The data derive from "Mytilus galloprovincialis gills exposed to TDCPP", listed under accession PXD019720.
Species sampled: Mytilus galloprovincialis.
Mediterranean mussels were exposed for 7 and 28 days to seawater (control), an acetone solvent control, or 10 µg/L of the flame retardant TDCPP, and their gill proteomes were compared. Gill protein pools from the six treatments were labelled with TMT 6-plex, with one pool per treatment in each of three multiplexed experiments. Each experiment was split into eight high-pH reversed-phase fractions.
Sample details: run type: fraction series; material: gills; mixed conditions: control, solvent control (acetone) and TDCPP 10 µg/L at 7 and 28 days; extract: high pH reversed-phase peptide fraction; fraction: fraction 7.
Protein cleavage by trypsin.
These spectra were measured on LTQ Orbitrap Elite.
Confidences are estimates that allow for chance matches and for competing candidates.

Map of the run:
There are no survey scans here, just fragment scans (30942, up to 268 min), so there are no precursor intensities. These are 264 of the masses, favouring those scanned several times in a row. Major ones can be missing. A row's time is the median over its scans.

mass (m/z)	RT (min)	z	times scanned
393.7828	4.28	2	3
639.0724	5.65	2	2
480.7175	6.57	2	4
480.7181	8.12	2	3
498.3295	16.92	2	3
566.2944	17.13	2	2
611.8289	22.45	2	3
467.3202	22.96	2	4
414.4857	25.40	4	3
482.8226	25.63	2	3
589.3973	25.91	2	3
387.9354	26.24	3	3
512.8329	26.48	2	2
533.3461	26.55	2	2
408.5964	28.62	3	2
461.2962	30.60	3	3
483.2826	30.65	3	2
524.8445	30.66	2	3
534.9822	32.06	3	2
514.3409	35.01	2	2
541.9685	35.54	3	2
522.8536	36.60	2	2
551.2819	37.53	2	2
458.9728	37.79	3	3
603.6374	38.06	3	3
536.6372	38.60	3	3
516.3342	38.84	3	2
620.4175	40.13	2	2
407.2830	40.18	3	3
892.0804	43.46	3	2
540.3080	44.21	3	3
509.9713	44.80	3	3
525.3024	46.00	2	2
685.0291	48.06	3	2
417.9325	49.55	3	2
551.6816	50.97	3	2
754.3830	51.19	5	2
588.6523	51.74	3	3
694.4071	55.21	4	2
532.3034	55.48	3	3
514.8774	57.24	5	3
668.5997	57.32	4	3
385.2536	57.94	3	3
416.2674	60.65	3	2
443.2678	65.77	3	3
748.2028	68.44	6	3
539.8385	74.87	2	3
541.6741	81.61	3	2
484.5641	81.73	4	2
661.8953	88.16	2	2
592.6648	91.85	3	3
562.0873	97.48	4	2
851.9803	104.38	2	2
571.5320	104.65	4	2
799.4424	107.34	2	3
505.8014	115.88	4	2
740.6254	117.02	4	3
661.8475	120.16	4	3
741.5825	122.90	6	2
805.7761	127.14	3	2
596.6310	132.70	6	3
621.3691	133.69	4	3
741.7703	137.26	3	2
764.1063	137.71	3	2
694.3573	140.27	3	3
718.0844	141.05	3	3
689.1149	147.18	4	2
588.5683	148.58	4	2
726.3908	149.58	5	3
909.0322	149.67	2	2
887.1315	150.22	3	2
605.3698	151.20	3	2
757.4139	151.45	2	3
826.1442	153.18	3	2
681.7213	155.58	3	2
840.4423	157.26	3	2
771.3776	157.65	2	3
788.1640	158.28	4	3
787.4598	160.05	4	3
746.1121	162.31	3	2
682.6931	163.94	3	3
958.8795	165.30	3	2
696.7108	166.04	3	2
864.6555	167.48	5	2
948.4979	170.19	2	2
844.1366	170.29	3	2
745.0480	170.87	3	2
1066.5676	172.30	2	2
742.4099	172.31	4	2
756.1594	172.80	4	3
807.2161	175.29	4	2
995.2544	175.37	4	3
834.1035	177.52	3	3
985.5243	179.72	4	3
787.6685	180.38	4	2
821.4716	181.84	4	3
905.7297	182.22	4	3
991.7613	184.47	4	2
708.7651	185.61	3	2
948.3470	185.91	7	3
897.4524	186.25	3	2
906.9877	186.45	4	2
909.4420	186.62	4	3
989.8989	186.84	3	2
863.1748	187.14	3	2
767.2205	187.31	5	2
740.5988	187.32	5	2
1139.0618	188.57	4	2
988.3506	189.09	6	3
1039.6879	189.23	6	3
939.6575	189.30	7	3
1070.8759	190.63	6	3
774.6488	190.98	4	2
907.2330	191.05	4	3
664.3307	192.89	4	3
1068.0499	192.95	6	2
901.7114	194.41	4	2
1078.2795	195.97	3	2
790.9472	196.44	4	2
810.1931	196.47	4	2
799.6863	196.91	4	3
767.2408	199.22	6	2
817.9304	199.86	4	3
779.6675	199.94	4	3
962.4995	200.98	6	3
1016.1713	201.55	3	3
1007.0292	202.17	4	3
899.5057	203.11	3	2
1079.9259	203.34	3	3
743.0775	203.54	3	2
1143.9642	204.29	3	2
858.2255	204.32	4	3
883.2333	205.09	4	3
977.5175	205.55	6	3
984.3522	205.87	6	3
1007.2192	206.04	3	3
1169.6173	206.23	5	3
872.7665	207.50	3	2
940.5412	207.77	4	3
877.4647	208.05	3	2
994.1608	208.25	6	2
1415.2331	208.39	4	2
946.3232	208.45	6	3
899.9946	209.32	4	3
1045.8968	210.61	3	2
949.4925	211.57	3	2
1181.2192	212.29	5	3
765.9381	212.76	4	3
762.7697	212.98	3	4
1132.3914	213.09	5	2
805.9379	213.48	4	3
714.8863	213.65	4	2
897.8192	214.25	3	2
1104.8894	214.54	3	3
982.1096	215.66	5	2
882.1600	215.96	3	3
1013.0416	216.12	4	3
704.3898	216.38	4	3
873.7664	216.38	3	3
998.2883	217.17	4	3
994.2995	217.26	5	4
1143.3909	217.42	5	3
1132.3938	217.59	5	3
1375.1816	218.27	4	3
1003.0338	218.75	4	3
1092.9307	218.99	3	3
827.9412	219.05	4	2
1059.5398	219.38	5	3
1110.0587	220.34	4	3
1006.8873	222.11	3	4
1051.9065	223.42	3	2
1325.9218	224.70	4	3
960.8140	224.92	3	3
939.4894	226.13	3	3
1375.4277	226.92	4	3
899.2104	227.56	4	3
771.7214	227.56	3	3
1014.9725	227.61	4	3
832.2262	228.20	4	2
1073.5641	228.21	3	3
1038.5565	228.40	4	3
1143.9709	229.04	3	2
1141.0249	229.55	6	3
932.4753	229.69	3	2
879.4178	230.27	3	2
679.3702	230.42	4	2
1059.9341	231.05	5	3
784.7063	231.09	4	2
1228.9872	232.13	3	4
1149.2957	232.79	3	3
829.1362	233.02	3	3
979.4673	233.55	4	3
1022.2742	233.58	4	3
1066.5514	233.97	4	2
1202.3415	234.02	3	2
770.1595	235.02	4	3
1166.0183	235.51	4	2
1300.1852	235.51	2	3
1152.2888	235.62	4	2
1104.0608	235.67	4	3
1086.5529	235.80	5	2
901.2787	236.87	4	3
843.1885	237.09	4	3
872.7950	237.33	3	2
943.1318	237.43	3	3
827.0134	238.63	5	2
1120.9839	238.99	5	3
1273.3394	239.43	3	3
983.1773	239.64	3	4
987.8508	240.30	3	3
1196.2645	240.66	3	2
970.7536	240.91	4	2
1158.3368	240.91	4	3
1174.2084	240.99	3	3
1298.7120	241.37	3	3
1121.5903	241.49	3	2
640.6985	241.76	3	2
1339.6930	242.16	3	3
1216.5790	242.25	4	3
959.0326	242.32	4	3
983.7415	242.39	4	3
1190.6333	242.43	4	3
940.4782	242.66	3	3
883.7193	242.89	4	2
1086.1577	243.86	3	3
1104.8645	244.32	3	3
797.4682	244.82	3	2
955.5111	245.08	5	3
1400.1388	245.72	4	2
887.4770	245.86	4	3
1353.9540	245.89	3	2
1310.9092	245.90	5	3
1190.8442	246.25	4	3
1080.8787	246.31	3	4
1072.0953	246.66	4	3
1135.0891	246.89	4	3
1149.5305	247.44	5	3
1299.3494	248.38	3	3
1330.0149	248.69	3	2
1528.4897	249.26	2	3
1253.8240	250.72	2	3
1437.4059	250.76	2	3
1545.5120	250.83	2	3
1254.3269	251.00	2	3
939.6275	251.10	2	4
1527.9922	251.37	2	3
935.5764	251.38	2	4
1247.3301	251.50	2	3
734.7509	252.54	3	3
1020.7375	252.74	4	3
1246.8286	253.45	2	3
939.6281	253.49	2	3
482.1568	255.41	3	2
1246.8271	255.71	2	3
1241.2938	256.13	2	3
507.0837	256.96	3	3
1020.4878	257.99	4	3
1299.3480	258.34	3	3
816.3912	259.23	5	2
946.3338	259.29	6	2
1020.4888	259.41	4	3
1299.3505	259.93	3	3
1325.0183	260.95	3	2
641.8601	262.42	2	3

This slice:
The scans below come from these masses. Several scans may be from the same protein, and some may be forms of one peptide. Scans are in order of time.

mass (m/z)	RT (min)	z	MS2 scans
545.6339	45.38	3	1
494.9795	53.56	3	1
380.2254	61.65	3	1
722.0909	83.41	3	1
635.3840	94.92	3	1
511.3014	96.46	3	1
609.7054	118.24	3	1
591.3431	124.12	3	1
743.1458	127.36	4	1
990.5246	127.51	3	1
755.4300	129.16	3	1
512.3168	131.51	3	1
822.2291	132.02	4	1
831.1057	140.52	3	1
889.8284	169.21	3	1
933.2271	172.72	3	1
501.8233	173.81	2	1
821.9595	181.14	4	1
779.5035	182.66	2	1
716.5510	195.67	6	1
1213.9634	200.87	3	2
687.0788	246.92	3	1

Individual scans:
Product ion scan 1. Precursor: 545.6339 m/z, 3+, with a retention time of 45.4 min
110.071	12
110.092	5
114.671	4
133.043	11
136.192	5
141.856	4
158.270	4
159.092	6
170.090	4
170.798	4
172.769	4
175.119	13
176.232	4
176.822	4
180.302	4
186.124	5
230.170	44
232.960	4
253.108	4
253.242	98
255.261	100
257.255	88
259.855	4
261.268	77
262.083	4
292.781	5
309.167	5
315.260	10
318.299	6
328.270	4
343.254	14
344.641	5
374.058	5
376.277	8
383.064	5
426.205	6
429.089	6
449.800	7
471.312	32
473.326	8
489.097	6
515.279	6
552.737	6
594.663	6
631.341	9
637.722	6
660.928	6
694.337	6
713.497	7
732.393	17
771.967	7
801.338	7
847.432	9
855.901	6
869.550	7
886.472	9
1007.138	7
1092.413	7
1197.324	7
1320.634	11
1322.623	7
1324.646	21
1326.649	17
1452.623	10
Fragment annotation:
230.17,whole tag
471.31,b2
732.39,b4
343.25,b1
175.12,y1
133.04,C(cam) immonium
315.26,a1
631.34,b3
886.47,y5-NH3
Leading candidate: (+229.16)-IQC(+57.02)TPNC(+57.02)K(+229.16)R [moderate, 70%]
Protein: Kringle domain-containing protein (MGAL_10B051148, A0A8B6CLT9), if the peptide is right

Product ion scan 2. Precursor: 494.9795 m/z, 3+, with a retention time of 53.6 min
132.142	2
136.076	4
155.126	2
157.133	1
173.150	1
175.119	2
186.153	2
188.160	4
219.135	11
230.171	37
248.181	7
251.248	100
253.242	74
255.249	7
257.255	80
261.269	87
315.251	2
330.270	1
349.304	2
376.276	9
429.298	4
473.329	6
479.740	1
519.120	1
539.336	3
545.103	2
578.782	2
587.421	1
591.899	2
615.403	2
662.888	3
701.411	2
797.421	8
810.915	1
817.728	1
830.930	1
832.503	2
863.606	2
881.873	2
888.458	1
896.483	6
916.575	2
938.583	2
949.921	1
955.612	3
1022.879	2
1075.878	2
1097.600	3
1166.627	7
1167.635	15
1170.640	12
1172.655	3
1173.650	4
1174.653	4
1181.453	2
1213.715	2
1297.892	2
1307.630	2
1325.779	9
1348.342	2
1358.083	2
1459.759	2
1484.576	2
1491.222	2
Fragment annotation:
230.17,whole tag
376.28,y1
797.42,y6
136.08,Y immonium
539.34,y2
587.42,b1
Leading candidate: (+229.16)-K(+229.16)VGGGSYK(+229.16) [high, 90%]
Protein: ATP-dependent RNA helicase DDX1 (MGAL_10B094337, A0A8B6GJL8)

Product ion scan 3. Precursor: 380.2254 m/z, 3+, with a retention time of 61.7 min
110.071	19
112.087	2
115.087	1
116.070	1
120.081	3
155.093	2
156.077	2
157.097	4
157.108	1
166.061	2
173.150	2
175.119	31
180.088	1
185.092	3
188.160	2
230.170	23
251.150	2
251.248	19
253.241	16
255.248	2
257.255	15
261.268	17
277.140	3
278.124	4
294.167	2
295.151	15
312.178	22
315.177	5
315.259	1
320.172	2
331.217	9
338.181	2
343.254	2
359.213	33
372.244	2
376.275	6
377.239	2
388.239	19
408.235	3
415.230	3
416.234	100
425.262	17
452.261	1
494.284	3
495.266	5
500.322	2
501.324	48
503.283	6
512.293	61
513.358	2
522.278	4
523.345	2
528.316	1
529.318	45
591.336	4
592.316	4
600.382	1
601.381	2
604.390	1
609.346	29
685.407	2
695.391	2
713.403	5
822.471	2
Fragment annotation:
416.23,b2
512.29,y4
501.32,a3
529.32,b3
359.21,b1
175.12,y1
609.35,y5
230.17,whole tag
312.18,y2
110.07,H immonium
388.24,a2
425.26,y3
295.15,y2-NH3
331.22,a1
495.27,y4-NH3
713.40,b5
591.34,y5-H2O
592.32,y5-NH3
157.10,int(PS-CO)
408.24,y3-NH3
185.09,int(PS)
494.28,y4-H2O
338.18,int(SIH)
294.17,y2-H2O
251.15,int(IH)
685.41,a5
320.17,int(SIH-H2O)
112.09,R-NH3 immonium
695.39,b5-H2O
157.11,y1-H2O
Leading candidate: (+229.16)-EGLPSIHR at M+1 [very high, 99%]
Protein: Coiled-coil domain-containing protein 170 (MGAL_10B083858, A0A8B6BSQ3)

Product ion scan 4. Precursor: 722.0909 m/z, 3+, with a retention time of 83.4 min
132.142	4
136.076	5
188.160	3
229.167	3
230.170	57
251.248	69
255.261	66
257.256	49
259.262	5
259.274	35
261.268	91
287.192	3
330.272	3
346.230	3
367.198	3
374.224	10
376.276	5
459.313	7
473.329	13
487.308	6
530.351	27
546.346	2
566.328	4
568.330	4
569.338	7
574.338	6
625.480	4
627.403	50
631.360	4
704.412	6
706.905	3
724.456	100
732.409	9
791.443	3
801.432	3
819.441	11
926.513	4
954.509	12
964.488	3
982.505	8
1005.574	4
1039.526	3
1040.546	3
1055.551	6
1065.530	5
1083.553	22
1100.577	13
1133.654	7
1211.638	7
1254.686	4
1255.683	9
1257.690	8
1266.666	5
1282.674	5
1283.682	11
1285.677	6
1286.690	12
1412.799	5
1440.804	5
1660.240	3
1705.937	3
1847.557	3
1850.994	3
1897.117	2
Fragment annotation:
724.46,y5
230.17,whole tag
627.40,y4
530.35,y3
1083.55,b9
473.33,y2
954.51,a8
819.44,b7
374.22,b2
732.41,b6
982.51,b8
459.31,a3
487.31,b3
574.34,b4
704.41,a6
1055.55,a9
136.08,Y immonium
376.28,y1
1440.80,b10
631.36,b5
346.23,a2
287.19,b1
964.49,b8-H2O
791.44,a7
801.43,b7-H2O
546.35,a4
Leading candidate: (+229.16)-GSISGTSYTK(+229.16)PPGPK(+229.16) [very high, 99%]
Protein: Uncharacterized protein (MGAL_10B058228, A0A8B6DN46)

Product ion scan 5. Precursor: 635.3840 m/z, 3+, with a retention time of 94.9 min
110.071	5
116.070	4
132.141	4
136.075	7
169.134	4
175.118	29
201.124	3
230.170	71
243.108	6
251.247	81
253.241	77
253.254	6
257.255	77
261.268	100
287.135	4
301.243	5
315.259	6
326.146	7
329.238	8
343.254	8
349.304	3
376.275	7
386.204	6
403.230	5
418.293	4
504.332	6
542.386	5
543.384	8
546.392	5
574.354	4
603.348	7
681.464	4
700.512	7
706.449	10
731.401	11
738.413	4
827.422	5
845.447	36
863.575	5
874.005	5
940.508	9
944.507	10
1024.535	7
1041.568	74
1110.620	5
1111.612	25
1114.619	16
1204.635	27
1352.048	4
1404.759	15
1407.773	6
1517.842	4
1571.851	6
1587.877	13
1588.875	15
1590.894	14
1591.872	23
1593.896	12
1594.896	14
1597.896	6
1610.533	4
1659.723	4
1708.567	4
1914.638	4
Fragment annotation:
1041.57,y9
230.17,whole tag
845.45,y7
175.12,y1
1204.64,y10
731.40,y6
944.51,y8
343.25,b1
603.35,y5
700.51,b2
136.08,Y immonium
1024.54,y9-NH3
386.20,y3-NH3
315.26,a1
863.58,b3
403.23,y3
287.14,y2-NH3
Leading candidate: (+229.16)-LK(+229.16)YPVNQTVVER [very high, 99%]
Protein: Phosphoinositide phospholipase C (MGAL_10B076916, A0A8B6EKP0)

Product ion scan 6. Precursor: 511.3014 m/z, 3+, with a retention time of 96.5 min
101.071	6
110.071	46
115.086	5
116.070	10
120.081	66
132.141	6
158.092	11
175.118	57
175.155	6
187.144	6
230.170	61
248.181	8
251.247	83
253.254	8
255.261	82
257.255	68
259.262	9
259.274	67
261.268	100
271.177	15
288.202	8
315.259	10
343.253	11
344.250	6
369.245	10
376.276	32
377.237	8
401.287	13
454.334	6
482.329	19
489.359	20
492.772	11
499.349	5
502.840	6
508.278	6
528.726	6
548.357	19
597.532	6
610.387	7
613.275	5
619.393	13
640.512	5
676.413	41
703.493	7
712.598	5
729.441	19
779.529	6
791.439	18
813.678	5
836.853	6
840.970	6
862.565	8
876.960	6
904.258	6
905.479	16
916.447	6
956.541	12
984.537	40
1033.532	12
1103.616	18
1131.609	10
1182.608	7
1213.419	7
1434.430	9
Fragment annotation:
120.08,F immonium
230.17,whole tag
175.12,y1
676.41,y6
984.54,b7
482.33,b2-NH3
548.36,y4
1103.62,a8
791.44,y7
905.48,y8
271.18,y2-NH3
401.29,y3
619.39,y5
1033.53,y9
956.54,a7
492.77,b7++
158.09,y1-NH3
1131.61,b8
288.20,y2
610.39,b3-NH3
101.07,Q immonium
499.35,b2
Leading candidate: (+229.16)-RIQNDGAFLLR [very high, 99%]
Protein: Phosphoinositide phospholipase C (MGAL_10B076916, A0A8B6EKP0)

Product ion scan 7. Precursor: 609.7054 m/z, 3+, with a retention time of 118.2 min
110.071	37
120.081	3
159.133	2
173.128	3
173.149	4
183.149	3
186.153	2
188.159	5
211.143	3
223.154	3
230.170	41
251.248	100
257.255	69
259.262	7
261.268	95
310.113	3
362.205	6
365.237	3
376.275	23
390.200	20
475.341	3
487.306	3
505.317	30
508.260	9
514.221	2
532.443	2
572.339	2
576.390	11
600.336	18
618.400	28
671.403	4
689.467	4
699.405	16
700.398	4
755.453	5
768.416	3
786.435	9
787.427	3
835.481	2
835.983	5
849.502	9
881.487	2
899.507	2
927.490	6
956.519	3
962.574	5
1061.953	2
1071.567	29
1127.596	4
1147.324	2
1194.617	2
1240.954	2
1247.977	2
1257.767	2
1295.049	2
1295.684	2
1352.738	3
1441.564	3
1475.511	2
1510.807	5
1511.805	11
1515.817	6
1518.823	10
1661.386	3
Fragment annotation:
230.17,whole tag
376.28,y1
576.39,y3
849.50,y5
508.26,b2
962.57,y6
689.47,y4
365.24,a1
475.34,y2
1352.74,b7
Leading candidate: (+229.16)-YDK(+229.16)LC(+57.02)ITVK(+229.16) [high, 90%]
Protein: Coiled-coil domain-containing protein 170 (MGAL_10B083858, A0A8B6BSQ3)

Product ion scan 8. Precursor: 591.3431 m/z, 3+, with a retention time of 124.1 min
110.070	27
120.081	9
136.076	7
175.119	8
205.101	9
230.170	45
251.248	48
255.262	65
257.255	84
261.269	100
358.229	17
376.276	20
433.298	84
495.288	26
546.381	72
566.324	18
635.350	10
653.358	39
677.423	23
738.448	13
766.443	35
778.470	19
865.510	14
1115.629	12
Fragment annotation:
433.30,y2
546.38,y3
230.17,whole tag
653.36,b4
766.44,b5
110.07,H immonium
495.29,b2
677.42,y4
376.28,y1
778.47,y5
566.32,b3
358.23,b1
865.51,b6
738.45,a5
635.35,b4-H2O
Leading candidate: (+229.16)-QHASLVETMLGK(+229.16) [very high, 99%]
Protein: Uncharacterized protein (MGAL_10B075831, A0A8B6FBQ4)

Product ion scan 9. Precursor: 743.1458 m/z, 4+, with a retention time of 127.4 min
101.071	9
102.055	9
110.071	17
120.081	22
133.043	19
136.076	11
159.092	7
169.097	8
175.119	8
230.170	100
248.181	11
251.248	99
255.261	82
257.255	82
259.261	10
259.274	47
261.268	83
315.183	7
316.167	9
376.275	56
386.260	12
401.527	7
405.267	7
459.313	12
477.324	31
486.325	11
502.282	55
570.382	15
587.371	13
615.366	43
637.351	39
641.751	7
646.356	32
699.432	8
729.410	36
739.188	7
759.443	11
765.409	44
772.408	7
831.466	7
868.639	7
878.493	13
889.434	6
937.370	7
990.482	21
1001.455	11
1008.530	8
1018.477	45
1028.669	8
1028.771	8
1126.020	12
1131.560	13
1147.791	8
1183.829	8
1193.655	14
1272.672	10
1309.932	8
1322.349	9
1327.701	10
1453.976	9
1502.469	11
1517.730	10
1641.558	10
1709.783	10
Fragment annotation:
230.17,whole tag
376.28,y1
502.28,b3
1018.48,b7
765.41,y4
615.37,b4
637.35,y3
729.41,b5
646.36,int(C(+57.02)QK(+229.16))
477.32,y2
120.08,F immonium
990.48,a7
133.04,C(cam) immonium
1193.66,y8
878.49,y5
587.37,a4
1131.56,b8
459.31,y2-H2O
1001.46,b7-NH3
101.07,Q immonium
102.06,E immonium
316.17,int(PAF)
1008.53,y6-NH3
831.47,y10-NH3++
889.43,b6
Leading candidate: (+229.16)-GTNLNC(+57.02)ELC(+57.02)QK(+229.16)PAFIQC(+57.02)TK(+229.16) [very high, 99%]
Protein: MYND-type domain-containing protein (MGAL_10B087247, A0A8B6FE35)

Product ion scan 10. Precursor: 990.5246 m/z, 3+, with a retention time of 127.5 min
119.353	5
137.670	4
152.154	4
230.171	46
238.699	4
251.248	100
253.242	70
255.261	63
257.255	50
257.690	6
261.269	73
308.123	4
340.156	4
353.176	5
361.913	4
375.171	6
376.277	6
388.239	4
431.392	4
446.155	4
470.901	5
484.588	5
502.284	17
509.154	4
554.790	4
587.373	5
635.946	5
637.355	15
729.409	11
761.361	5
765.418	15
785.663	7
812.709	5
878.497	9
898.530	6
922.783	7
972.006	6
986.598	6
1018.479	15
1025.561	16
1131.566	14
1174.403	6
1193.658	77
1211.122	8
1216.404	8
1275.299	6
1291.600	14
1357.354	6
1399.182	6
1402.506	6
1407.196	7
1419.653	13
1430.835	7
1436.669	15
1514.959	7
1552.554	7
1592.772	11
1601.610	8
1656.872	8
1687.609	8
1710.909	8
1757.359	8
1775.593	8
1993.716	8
Same neutral mass as scan 9, in a different charge state and at about the same time. Shared peaks include that scan's b5, b7, b8, y1, y3, y4, y5 and y8.
Fragment annotation:
1193.66,y8
230.17,whole tag
502.28,b3
1025.56,y6
1018.48,b7
765.42,y4
637.36,y3
1131.57,b8
1291.60,b9
1419.65,b10
729.41,b5
878.50,y5
376.28,y1
388.24,b2
Leading candidate: (+229.16)-GTNLNC(+57.02)ELC(+57.02)QK(+229.16)PAFIQC(+57.02)TK(+229.16) [very high, 99%]
Protein: MYND-type domain-containing protein (MGAL_10B087247, A0A8B6FE35)

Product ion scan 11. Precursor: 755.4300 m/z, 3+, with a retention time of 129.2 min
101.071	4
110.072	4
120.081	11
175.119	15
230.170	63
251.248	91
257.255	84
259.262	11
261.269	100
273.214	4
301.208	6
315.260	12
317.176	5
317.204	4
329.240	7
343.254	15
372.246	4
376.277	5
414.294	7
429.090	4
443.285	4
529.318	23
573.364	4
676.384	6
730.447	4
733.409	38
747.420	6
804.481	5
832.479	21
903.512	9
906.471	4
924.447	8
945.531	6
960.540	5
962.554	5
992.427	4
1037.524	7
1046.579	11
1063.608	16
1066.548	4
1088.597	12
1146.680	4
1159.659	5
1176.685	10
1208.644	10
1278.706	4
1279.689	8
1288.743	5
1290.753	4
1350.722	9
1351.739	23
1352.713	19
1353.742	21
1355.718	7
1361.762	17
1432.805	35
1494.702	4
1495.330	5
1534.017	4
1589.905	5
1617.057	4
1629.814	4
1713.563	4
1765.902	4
Fragment annotation:
230.17,whole tag
733.41,b5
1432.81,y11
529.32,b3
832.48,b6
1361.76,y10
1063.61,y7
343.25,b1
175.12,y1
315.26,a1
1088.60,b9
120.08,F immonium
1046.58,y7-NH3
1176.69,y8
903.51,b7
414.29,b2
676.38,b4
945.53,y6-NH3
1159.66,y8-NH3
804.48,a6
960.54,b8
962.55,y6
730.45,y4-NH3
101.07,Q immonium
Leading candidate: (+229.16)-LADFGVAGQLTNTTNK(+229.16)R [very high, 99%]
Protein: non-specific serine/threonine protein kinase (MGAL_10B038689, A0A8B6E8L2)

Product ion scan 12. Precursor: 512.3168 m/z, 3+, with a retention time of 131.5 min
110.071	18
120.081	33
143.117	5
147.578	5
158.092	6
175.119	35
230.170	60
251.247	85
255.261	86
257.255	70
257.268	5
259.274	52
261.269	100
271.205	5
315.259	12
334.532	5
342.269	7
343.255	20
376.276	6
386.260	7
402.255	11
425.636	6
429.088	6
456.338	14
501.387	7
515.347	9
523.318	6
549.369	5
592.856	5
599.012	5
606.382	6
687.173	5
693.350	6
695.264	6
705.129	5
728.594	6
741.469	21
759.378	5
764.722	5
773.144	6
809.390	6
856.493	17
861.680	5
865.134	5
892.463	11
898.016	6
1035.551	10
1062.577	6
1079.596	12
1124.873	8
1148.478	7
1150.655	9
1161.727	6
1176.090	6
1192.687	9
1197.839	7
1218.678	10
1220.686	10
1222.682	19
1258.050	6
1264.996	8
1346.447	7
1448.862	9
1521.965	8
Fragment annotation:
230.17,whole tag
175.12,y1
120.08,F immonium
741.47,b5
343.26,b1
856.49,b6
456.34,b2
315.26,a1
1079.60,y7
892.46,y5-NH3
1192.69,y8
515.35,y2-NH3
1062.58,y7-NH3
158.09,y1-NH3
Leading candidate: (+229.16)-ILGIDDFK(+229.16)R [very high, 98%]
Protein: Phosphoinositide phospholipase C (MGAL_10B076916, A0A8B6EKP0)

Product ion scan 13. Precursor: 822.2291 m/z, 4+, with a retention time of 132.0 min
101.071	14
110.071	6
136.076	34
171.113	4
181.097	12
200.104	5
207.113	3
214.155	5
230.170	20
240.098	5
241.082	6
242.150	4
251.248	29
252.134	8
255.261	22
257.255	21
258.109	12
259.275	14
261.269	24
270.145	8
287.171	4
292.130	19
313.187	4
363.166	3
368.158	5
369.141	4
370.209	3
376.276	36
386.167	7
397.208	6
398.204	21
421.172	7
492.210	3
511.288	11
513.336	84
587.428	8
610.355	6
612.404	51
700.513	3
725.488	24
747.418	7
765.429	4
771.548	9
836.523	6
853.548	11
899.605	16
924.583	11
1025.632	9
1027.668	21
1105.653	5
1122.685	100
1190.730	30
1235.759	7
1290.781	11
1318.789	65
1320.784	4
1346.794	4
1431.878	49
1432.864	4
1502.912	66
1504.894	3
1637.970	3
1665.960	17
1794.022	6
Fragment annotation:
1122.69,y8
513.34,y2
1502.91,b9
1318.79,b7
612.40,y3
1431.88,b8
376.28,y1
136.08,Y immonium
1190.73,b6
725.49,y4
1027.67,b5
398.20,int(PTAQ)
230.17,whole tag
292.13,int(QY)
1665.96,b10
899.61,b4
101.07,Q immonium
258.11,int(QE)
853.55,y5
924.58,y6
511.29,int(PTAQI)
1025.63,y7
771.55,b3
270.15,int(PTA)
252.13,int(PTA-H2O)
587.43,b1
421.17,int(YQE)
1235.76,y9
386.17,int(QEQ)
1794.02,b11
110.07,H immonium
610.36,int(PTAQIV)
836.52,y5-NH3
1105.65,y8-NH3
214.16,int(QL-CO)
200.10,int(AQ)
240.10,int(QE-H2O)
368.16,int(QEQ-H2O)
313.19,int(LAQ)
242.15,int(QL)
1346.79,y10-NH3
1637.97,a10
363.17,int(AYQ)
492.21,int(AYQE)
700.51,b2
Leading candidate: (+229.16)-K(+229.16)LAQQYQLAYQEQIPTAQIVHK(+229.16) [very high, 99%]
Protein: Proteasome subunit alpha type-2 (MGAL_10B088787, A0A8B6EMV2)

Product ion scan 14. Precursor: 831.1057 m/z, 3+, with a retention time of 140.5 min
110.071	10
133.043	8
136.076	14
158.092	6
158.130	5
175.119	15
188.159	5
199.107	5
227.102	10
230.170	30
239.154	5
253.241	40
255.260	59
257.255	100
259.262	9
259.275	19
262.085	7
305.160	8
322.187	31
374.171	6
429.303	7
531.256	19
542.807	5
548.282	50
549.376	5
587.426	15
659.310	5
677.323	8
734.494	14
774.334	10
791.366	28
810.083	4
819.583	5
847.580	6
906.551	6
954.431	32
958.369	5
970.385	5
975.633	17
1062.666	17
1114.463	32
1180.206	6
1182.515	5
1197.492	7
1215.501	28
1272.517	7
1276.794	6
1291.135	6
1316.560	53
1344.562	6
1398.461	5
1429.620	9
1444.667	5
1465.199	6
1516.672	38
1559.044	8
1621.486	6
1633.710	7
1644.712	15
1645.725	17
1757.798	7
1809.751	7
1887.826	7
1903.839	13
Fragment annotation:
1316.56,y10
548.28,y4
1516.67,y12
1114.46,y8
954.43,y7
322.19,y2
230.17,whole tag
1215.50,y9
791.37,y6
531.26,y4-NH3
975.63,b4
1062.67,b5
1645.73,y13 13C
587.43,b1
175.12,y1
1644.71,y13
136.08,Y immonium
734.49,b2
227.10,int(EP)
774.33,y6-NH3
1429.62,y11
133.04,C(cam) immonium
305.16,y2-NH3
677.32,y5
1197.49,y9-H2O
1757.80,y14
1887.83,y15-NH3
262.09,int(TC(+57.02))
374.17,int(PEF)
158.09,y1-NH3
1276.79,b7
847.58,b3
819.58,a3
199.11,int(EP-CO)
659.31,y5-H2O
Leading candidate: (+229.16)-K(+229.16)FIQSLTTC(+57.02)YNEPEFR [very high, 99%]
Protein: Uncharacterized protein (MGAL_10B075831, A0A8B6FBQ4)

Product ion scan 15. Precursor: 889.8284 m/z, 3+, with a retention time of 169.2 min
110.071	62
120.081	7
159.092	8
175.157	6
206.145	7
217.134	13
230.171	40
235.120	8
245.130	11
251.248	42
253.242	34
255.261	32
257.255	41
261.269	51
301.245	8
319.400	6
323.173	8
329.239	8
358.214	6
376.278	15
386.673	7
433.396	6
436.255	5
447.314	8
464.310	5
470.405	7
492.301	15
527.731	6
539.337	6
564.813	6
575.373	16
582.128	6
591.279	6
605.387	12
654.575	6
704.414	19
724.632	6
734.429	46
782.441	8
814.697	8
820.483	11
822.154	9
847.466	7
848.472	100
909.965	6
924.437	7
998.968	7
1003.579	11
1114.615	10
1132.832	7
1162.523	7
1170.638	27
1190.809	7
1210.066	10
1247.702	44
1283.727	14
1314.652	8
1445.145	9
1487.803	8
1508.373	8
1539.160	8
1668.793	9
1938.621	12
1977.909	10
Fragment annotation:
848.47,b5
110.07,H immonium
734.43,b4
1247.70,y8
230.17,whole tag
1170.64,b9
704.41,y4
575.37,y3
376.28,y1
492.30,b2
1283.73,b10
217.13,int(PF-CO)
605.39,b3
1003.58,y6
820.48,a5
245.13,int(PF)
159.09,W immonium
235.12,int(HP)
447.31,y2
329.24,b1
301.25,a1
323.17,int(PPAG)
120.08,F immonium
358.21,int(PFI)
436.26,int(PPAGI)
464.31,a2
Leading candidate: (+229.16)-VYLENPPAGIHPFIWEQAK(+229.16) [very high, 99%]
Protein: Nuclear pore complex protein Nup54 (MGAL_10B042612, A0A8B6C2Y8)

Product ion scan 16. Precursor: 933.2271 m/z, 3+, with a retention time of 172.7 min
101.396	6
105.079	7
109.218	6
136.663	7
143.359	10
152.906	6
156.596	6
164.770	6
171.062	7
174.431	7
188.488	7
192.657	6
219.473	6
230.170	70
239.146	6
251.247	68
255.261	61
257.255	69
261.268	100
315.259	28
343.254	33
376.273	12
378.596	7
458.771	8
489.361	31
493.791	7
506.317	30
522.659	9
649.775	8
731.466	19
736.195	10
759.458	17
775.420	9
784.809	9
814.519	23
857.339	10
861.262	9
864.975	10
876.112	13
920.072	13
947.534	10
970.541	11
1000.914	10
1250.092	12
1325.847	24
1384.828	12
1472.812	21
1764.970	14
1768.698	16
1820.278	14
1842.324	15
Fragment annotation:
230.17,whole tag
343.25,b1
489.36,y2
506.32,b2
315.26,a1
1325.85,y8
814.52,y5
1472.81,b12
731.47,a5
759.46,b5
376.27,y1
947.53,b7
Leading candidate: (+229.16)-IYPGVTSPISLDGPK(+229.16)PLDIK(+229.16) [high, 90%]
Protein: polynucleotide adenylyltransferase (MGAL_10B036428, A0A8B6CMI5)

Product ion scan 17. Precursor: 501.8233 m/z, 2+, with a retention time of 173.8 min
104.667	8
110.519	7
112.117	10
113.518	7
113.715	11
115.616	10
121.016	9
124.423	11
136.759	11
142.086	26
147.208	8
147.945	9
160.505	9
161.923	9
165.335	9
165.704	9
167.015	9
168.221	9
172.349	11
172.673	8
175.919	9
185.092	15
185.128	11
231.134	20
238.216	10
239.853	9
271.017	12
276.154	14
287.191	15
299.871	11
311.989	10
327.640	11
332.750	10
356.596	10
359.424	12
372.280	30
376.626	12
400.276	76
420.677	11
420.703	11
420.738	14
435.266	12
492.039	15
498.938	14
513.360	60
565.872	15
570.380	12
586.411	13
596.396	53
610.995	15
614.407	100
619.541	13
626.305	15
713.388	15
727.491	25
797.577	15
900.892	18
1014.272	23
Fragment annotation: no ion series assigned
Leading candidate: none found

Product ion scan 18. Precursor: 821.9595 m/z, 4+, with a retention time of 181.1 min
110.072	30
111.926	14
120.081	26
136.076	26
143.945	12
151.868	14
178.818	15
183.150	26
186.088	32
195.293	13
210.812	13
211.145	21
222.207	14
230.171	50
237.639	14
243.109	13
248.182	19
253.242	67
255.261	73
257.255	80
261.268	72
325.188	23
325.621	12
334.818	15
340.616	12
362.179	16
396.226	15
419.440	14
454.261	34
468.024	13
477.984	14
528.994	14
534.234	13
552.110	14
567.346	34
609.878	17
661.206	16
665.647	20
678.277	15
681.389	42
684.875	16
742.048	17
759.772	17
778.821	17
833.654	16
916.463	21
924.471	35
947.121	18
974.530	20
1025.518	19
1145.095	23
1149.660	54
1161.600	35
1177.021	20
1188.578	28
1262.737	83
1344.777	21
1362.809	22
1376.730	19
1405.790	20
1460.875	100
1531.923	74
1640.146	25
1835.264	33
Fragment annotation:
1460.88,y10
1262.74,y8
1531.92,y11
1149.66,y7
230.17,whole tag
681.39,b4
924.47,b6
567.35,b3
454.26,b2
110.07,H immonium
1188.58,b8
136.08,Y immonium
120.08,F immonium
325.19,int(PIN)
1344.78,y9-NH3
1025.52,b7
396.23,b5-H2O++
243.11,int(NAG)
Leading candidate: (+229.16)-SHLNQDTYPINAGIAVVINNIEFK(+229.16)R [high, 90%]
Protein: Caspase 3/7-2 (F2XEX0)

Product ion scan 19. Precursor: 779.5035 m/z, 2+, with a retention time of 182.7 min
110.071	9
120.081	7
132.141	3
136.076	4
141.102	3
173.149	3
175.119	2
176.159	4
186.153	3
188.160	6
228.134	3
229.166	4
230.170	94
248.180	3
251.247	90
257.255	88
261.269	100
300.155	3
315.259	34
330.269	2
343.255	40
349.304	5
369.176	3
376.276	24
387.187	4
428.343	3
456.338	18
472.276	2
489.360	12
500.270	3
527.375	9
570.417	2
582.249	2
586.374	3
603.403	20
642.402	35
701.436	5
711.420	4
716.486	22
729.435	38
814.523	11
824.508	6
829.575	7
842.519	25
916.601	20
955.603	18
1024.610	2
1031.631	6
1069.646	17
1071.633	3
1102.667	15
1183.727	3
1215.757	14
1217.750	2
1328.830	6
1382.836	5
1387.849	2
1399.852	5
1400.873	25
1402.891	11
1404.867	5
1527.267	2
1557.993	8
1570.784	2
Fragment annotation:
230.17,whole tag
343.26,b1
729.44,b5
642.40,b4
315.26,a1
842.52,b6
376.28,y1
716.49,y4
916.60,y6
603.40,y3
456.34,b2
955.60,b7
1069.65,b8
1102.67,y8
1215.76,y9
489.36,y2
814.52,a6
527.38,b3
1557.99,precursor
829.58,y5
824.51,b6-H2O
1031.63,y7
701.44,a5
387.19,int(IADS)
711.42,b5-H2O
586.37,y3-NH3
228.13,int(LN)
428.34,a2
300.16,int(IAD)
Leading candidate: (+229.16)-IIADSILNLK(+229.16) [very high, 99%]
Protein: Histone deacetylase 11 (MGAL_10B059954, A0A8B6DMI9)

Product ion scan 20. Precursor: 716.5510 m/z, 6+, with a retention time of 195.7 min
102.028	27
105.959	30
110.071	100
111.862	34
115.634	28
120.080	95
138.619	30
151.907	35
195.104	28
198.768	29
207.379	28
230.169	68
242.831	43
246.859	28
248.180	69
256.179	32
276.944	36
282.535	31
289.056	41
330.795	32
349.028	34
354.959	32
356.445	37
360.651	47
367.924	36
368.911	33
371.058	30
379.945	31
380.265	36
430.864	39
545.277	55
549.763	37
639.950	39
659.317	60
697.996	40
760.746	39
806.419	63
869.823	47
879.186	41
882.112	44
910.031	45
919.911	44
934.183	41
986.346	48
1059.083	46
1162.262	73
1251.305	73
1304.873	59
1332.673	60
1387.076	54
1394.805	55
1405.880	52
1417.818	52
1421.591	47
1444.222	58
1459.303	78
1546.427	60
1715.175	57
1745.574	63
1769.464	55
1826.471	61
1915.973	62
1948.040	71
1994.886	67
Fragment annotation: no ion series assigned
Leading candidate: no reliable match

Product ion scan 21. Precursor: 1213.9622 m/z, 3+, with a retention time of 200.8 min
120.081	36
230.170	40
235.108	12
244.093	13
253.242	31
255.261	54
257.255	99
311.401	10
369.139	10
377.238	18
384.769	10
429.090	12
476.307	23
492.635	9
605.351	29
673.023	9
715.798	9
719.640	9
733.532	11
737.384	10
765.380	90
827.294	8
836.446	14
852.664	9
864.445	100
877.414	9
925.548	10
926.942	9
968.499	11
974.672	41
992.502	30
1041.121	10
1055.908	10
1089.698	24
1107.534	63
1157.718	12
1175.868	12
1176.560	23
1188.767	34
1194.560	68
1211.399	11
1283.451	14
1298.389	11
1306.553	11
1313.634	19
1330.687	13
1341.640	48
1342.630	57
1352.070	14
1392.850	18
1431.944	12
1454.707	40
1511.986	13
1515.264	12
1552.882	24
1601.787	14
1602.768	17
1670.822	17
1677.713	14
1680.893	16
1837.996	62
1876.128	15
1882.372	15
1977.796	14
Fragment annotation:
864.45,b5
765.38,b4
1194.56,b8
1107.53,b7
1838.00,y12
1341.64,b9
974.67,y4
230.17,whole tag
1454.71,b10
120.08,F immonium
1188.77,y6
992.50,b6
605.35,b3
1552.88,y9
1089.70,y5
476.31,b2
1176.56,b8-H2O
1313.63,a9
377.24,b1
1392.85,y8
1670.82,b12-H2O
1601.79,b11
836.45,a5
244.09,int(QD)
235.11,int(SF)
733.53,y2
737.38,a4
Leading candidate: (+229.16)-FVEC(+57.02)VQDSFIFSNPSTC(+57.02)GFVDQLK(+229.16)K(+229.16) [very high, 99%]
Protein: Uncharacterized protein (MGAL_10B075831, A0A8B6FBQ4)

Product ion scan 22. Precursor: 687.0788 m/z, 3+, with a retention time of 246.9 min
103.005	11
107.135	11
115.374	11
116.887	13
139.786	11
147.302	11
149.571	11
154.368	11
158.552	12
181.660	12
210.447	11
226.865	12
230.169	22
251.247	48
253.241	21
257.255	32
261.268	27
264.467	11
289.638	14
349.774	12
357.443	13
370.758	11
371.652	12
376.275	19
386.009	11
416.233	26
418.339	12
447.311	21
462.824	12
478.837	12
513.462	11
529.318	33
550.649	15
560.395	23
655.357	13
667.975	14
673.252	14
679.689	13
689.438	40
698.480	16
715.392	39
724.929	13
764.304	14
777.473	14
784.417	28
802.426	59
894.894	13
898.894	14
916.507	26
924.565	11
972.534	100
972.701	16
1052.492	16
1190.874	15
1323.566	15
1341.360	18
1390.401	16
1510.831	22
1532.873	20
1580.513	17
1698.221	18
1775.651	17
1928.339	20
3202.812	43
Fragment annotation:
972.53,b7
802.43,b5
689.44,y4
715.39,b4
529.32,b3
784.42,b5-H2O
416.23,b2
560.40,y3
230.17,whole tag
447.31,y2
376.28,y1
Leading candidate: (+229.16)-ADIWSLGITAIELAK(+229.16) [very high, 99%]
Protein: non-specific serine/threonine protein kinase (MGAL_10B038689, A0A8B6E8L2)

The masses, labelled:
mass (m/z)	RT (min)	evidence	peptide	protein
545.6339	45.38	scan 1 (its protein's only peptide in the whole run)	(+229.16)-IQC(+57.02)TPNC(+57.02)K(+229.16)R (uncertain)	Kringle domain-containing protein (A0A8B6CLT9), if the peptide is right (rests on one peptide)
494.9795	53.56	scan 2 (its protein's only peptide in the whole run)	(+229.16)-K(+229.16)VGGGSYK(+229.16)	ATP-dependent RNA helicase DDX1 (A0A8B6GJL8) (rests on one peptide)
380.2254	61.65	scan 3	(+229.16)-EGLPSIHR at M+1	Coiled-coil domain-containing protein 170 (A0A8B6BSQ3)
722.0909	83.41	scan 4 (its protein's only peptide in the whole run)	(+229.16)-GSISGTSYTK(+229.16)PPGPK(+229.16)	Uncharacterized protein (A0A8B6DN46) (rests on one peptide)
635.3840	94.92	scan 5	(+229.16)-LK(+229.16)YPVNQTVVER	Phosphoinositide phospholipase C (A0A8B6EKP0)
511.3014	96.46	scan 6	(+229.16)-RIQNDGAFLLR	Phosphoinositide phospholipase C (A0A8B6EKP0)
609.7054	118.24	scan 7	(+229.16)-YDK(+229.16)LC(+57.02)ITVK(+229.16)	Coiled-coil domain-containing protein 170 (A0A8B6BSQ3)
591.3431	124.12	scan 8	(+229.16)-QHASLVETMLGK(+229.16)	Uncharacterized protein (A0A8B6FBQ4)
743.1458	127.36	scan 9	(+229.16)-GTNLNC(+57.02)ELC(+57.02)QK(+229.16)PAFIQC(+57.02)TK(+229.16)	MYND-type domain-containing protein (A0A8B6FE35)
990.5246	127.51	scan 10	(+229.16)-GTNLNC(+57.02)ELC(+57.02)QK(+229.16)PAFIQC(+57.02)TK(+229.16)	MYND-type domain-containing protein (A0A8B6FE35)
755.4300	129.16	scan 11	(+229.16)-LADFGVAGQLTNTTNK(+229.16)R	non-specific serine/threonine protein kinase (A0A8B6E8L2)
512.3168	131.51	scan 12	(+229.16)-ILGIDDFK(+229.16)R	Phosphoinositide phospholipase C (A0A8B6EKP0)
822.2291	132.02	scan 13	(+229.16)-K(+229.16)LAQQYQLAYQEQIPTAQIVHK(+229.16)	Proteasome subunit alpha type-2 (A0A8B6EMV2)
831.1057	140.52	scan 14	(+229.16)-K(+229.16)FIQSLTTC(+57.02)YNEPEFR	Uncharacterized protein (A0A8B6FBQ4)
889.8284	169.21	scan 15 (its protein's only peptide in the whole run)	(+229.16)-VYLENPPAGIHPFIWEQAK(+229.16)	Nuclear pore complex protein Nup54 (A0A8B6C2Y8) (rests on one peptide)
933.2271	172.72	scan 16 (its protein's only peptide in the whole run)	(+229.16)-IYPGVTSPISLDGPK(+229.16)PLDIK(+229.16)	polynucleotide adenylyltransferase (A0A8B6CMI5) (rests on one peptide)
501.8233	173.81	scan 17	not assigned	-
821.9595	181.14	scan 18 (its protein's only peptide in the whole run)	(+229.16)-SHLNQDTYPINAGIAVVINNIEFK(+229.16)R	Caspase 3/7-2 (F2XEX0) (rests on one peptide)
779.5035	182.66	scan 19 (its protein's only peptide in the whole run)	(+229.16)-IIADSILNLK(+229.16)	Histone deacetylase 11 (A0A8B6DMI9) (rests on one peptide)
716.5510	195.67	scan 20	not assigned	-
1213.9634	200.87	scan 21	(+229.16)-FVEC(+57.02)VQDSFIFSNPSTC(+57.02)GFVDQLK(+229.16)K(+229.16)	Uncharacterized protein (A0A8B6FBQ4)
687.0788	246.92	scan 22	(+229.16)-ADIWSLGITAIELAK(+229.16)	non-specific serine/threonine protein kinase (A0A8B6E8L2)

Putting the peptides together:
- Scans 3 and 7: 2 peptides of Coiled-coil domain-containing protein 170 (MGAL_10B083858, A0A8B6BSQ3). These scans cover residues 11-18 and 159-167 of its 861 residues.
- Scans 5, 6 and 12: 3 peptides of Phosphoinositide phospholipase C (MGAL_10B076916, A0A8B6EKP0). These scans cover residues 580-590, 647-658 and 1194-1202 of its 1321 residues.
- Scans 8, 14 and 21: 3 peptides of Uncharacterized protein (MGAL_10B075831, A0A8B6FBQ4). These scans cover residues 84-99, 102-126 and 138-149 of its 164 residues.
- Scans 11 and 22: 2 peptides of non-specific serine/threonine protein kinase (MGAL_10B038689, A0A8B6E8L2). These scans cover residues 165-181 and 205-219 of its 603 residues.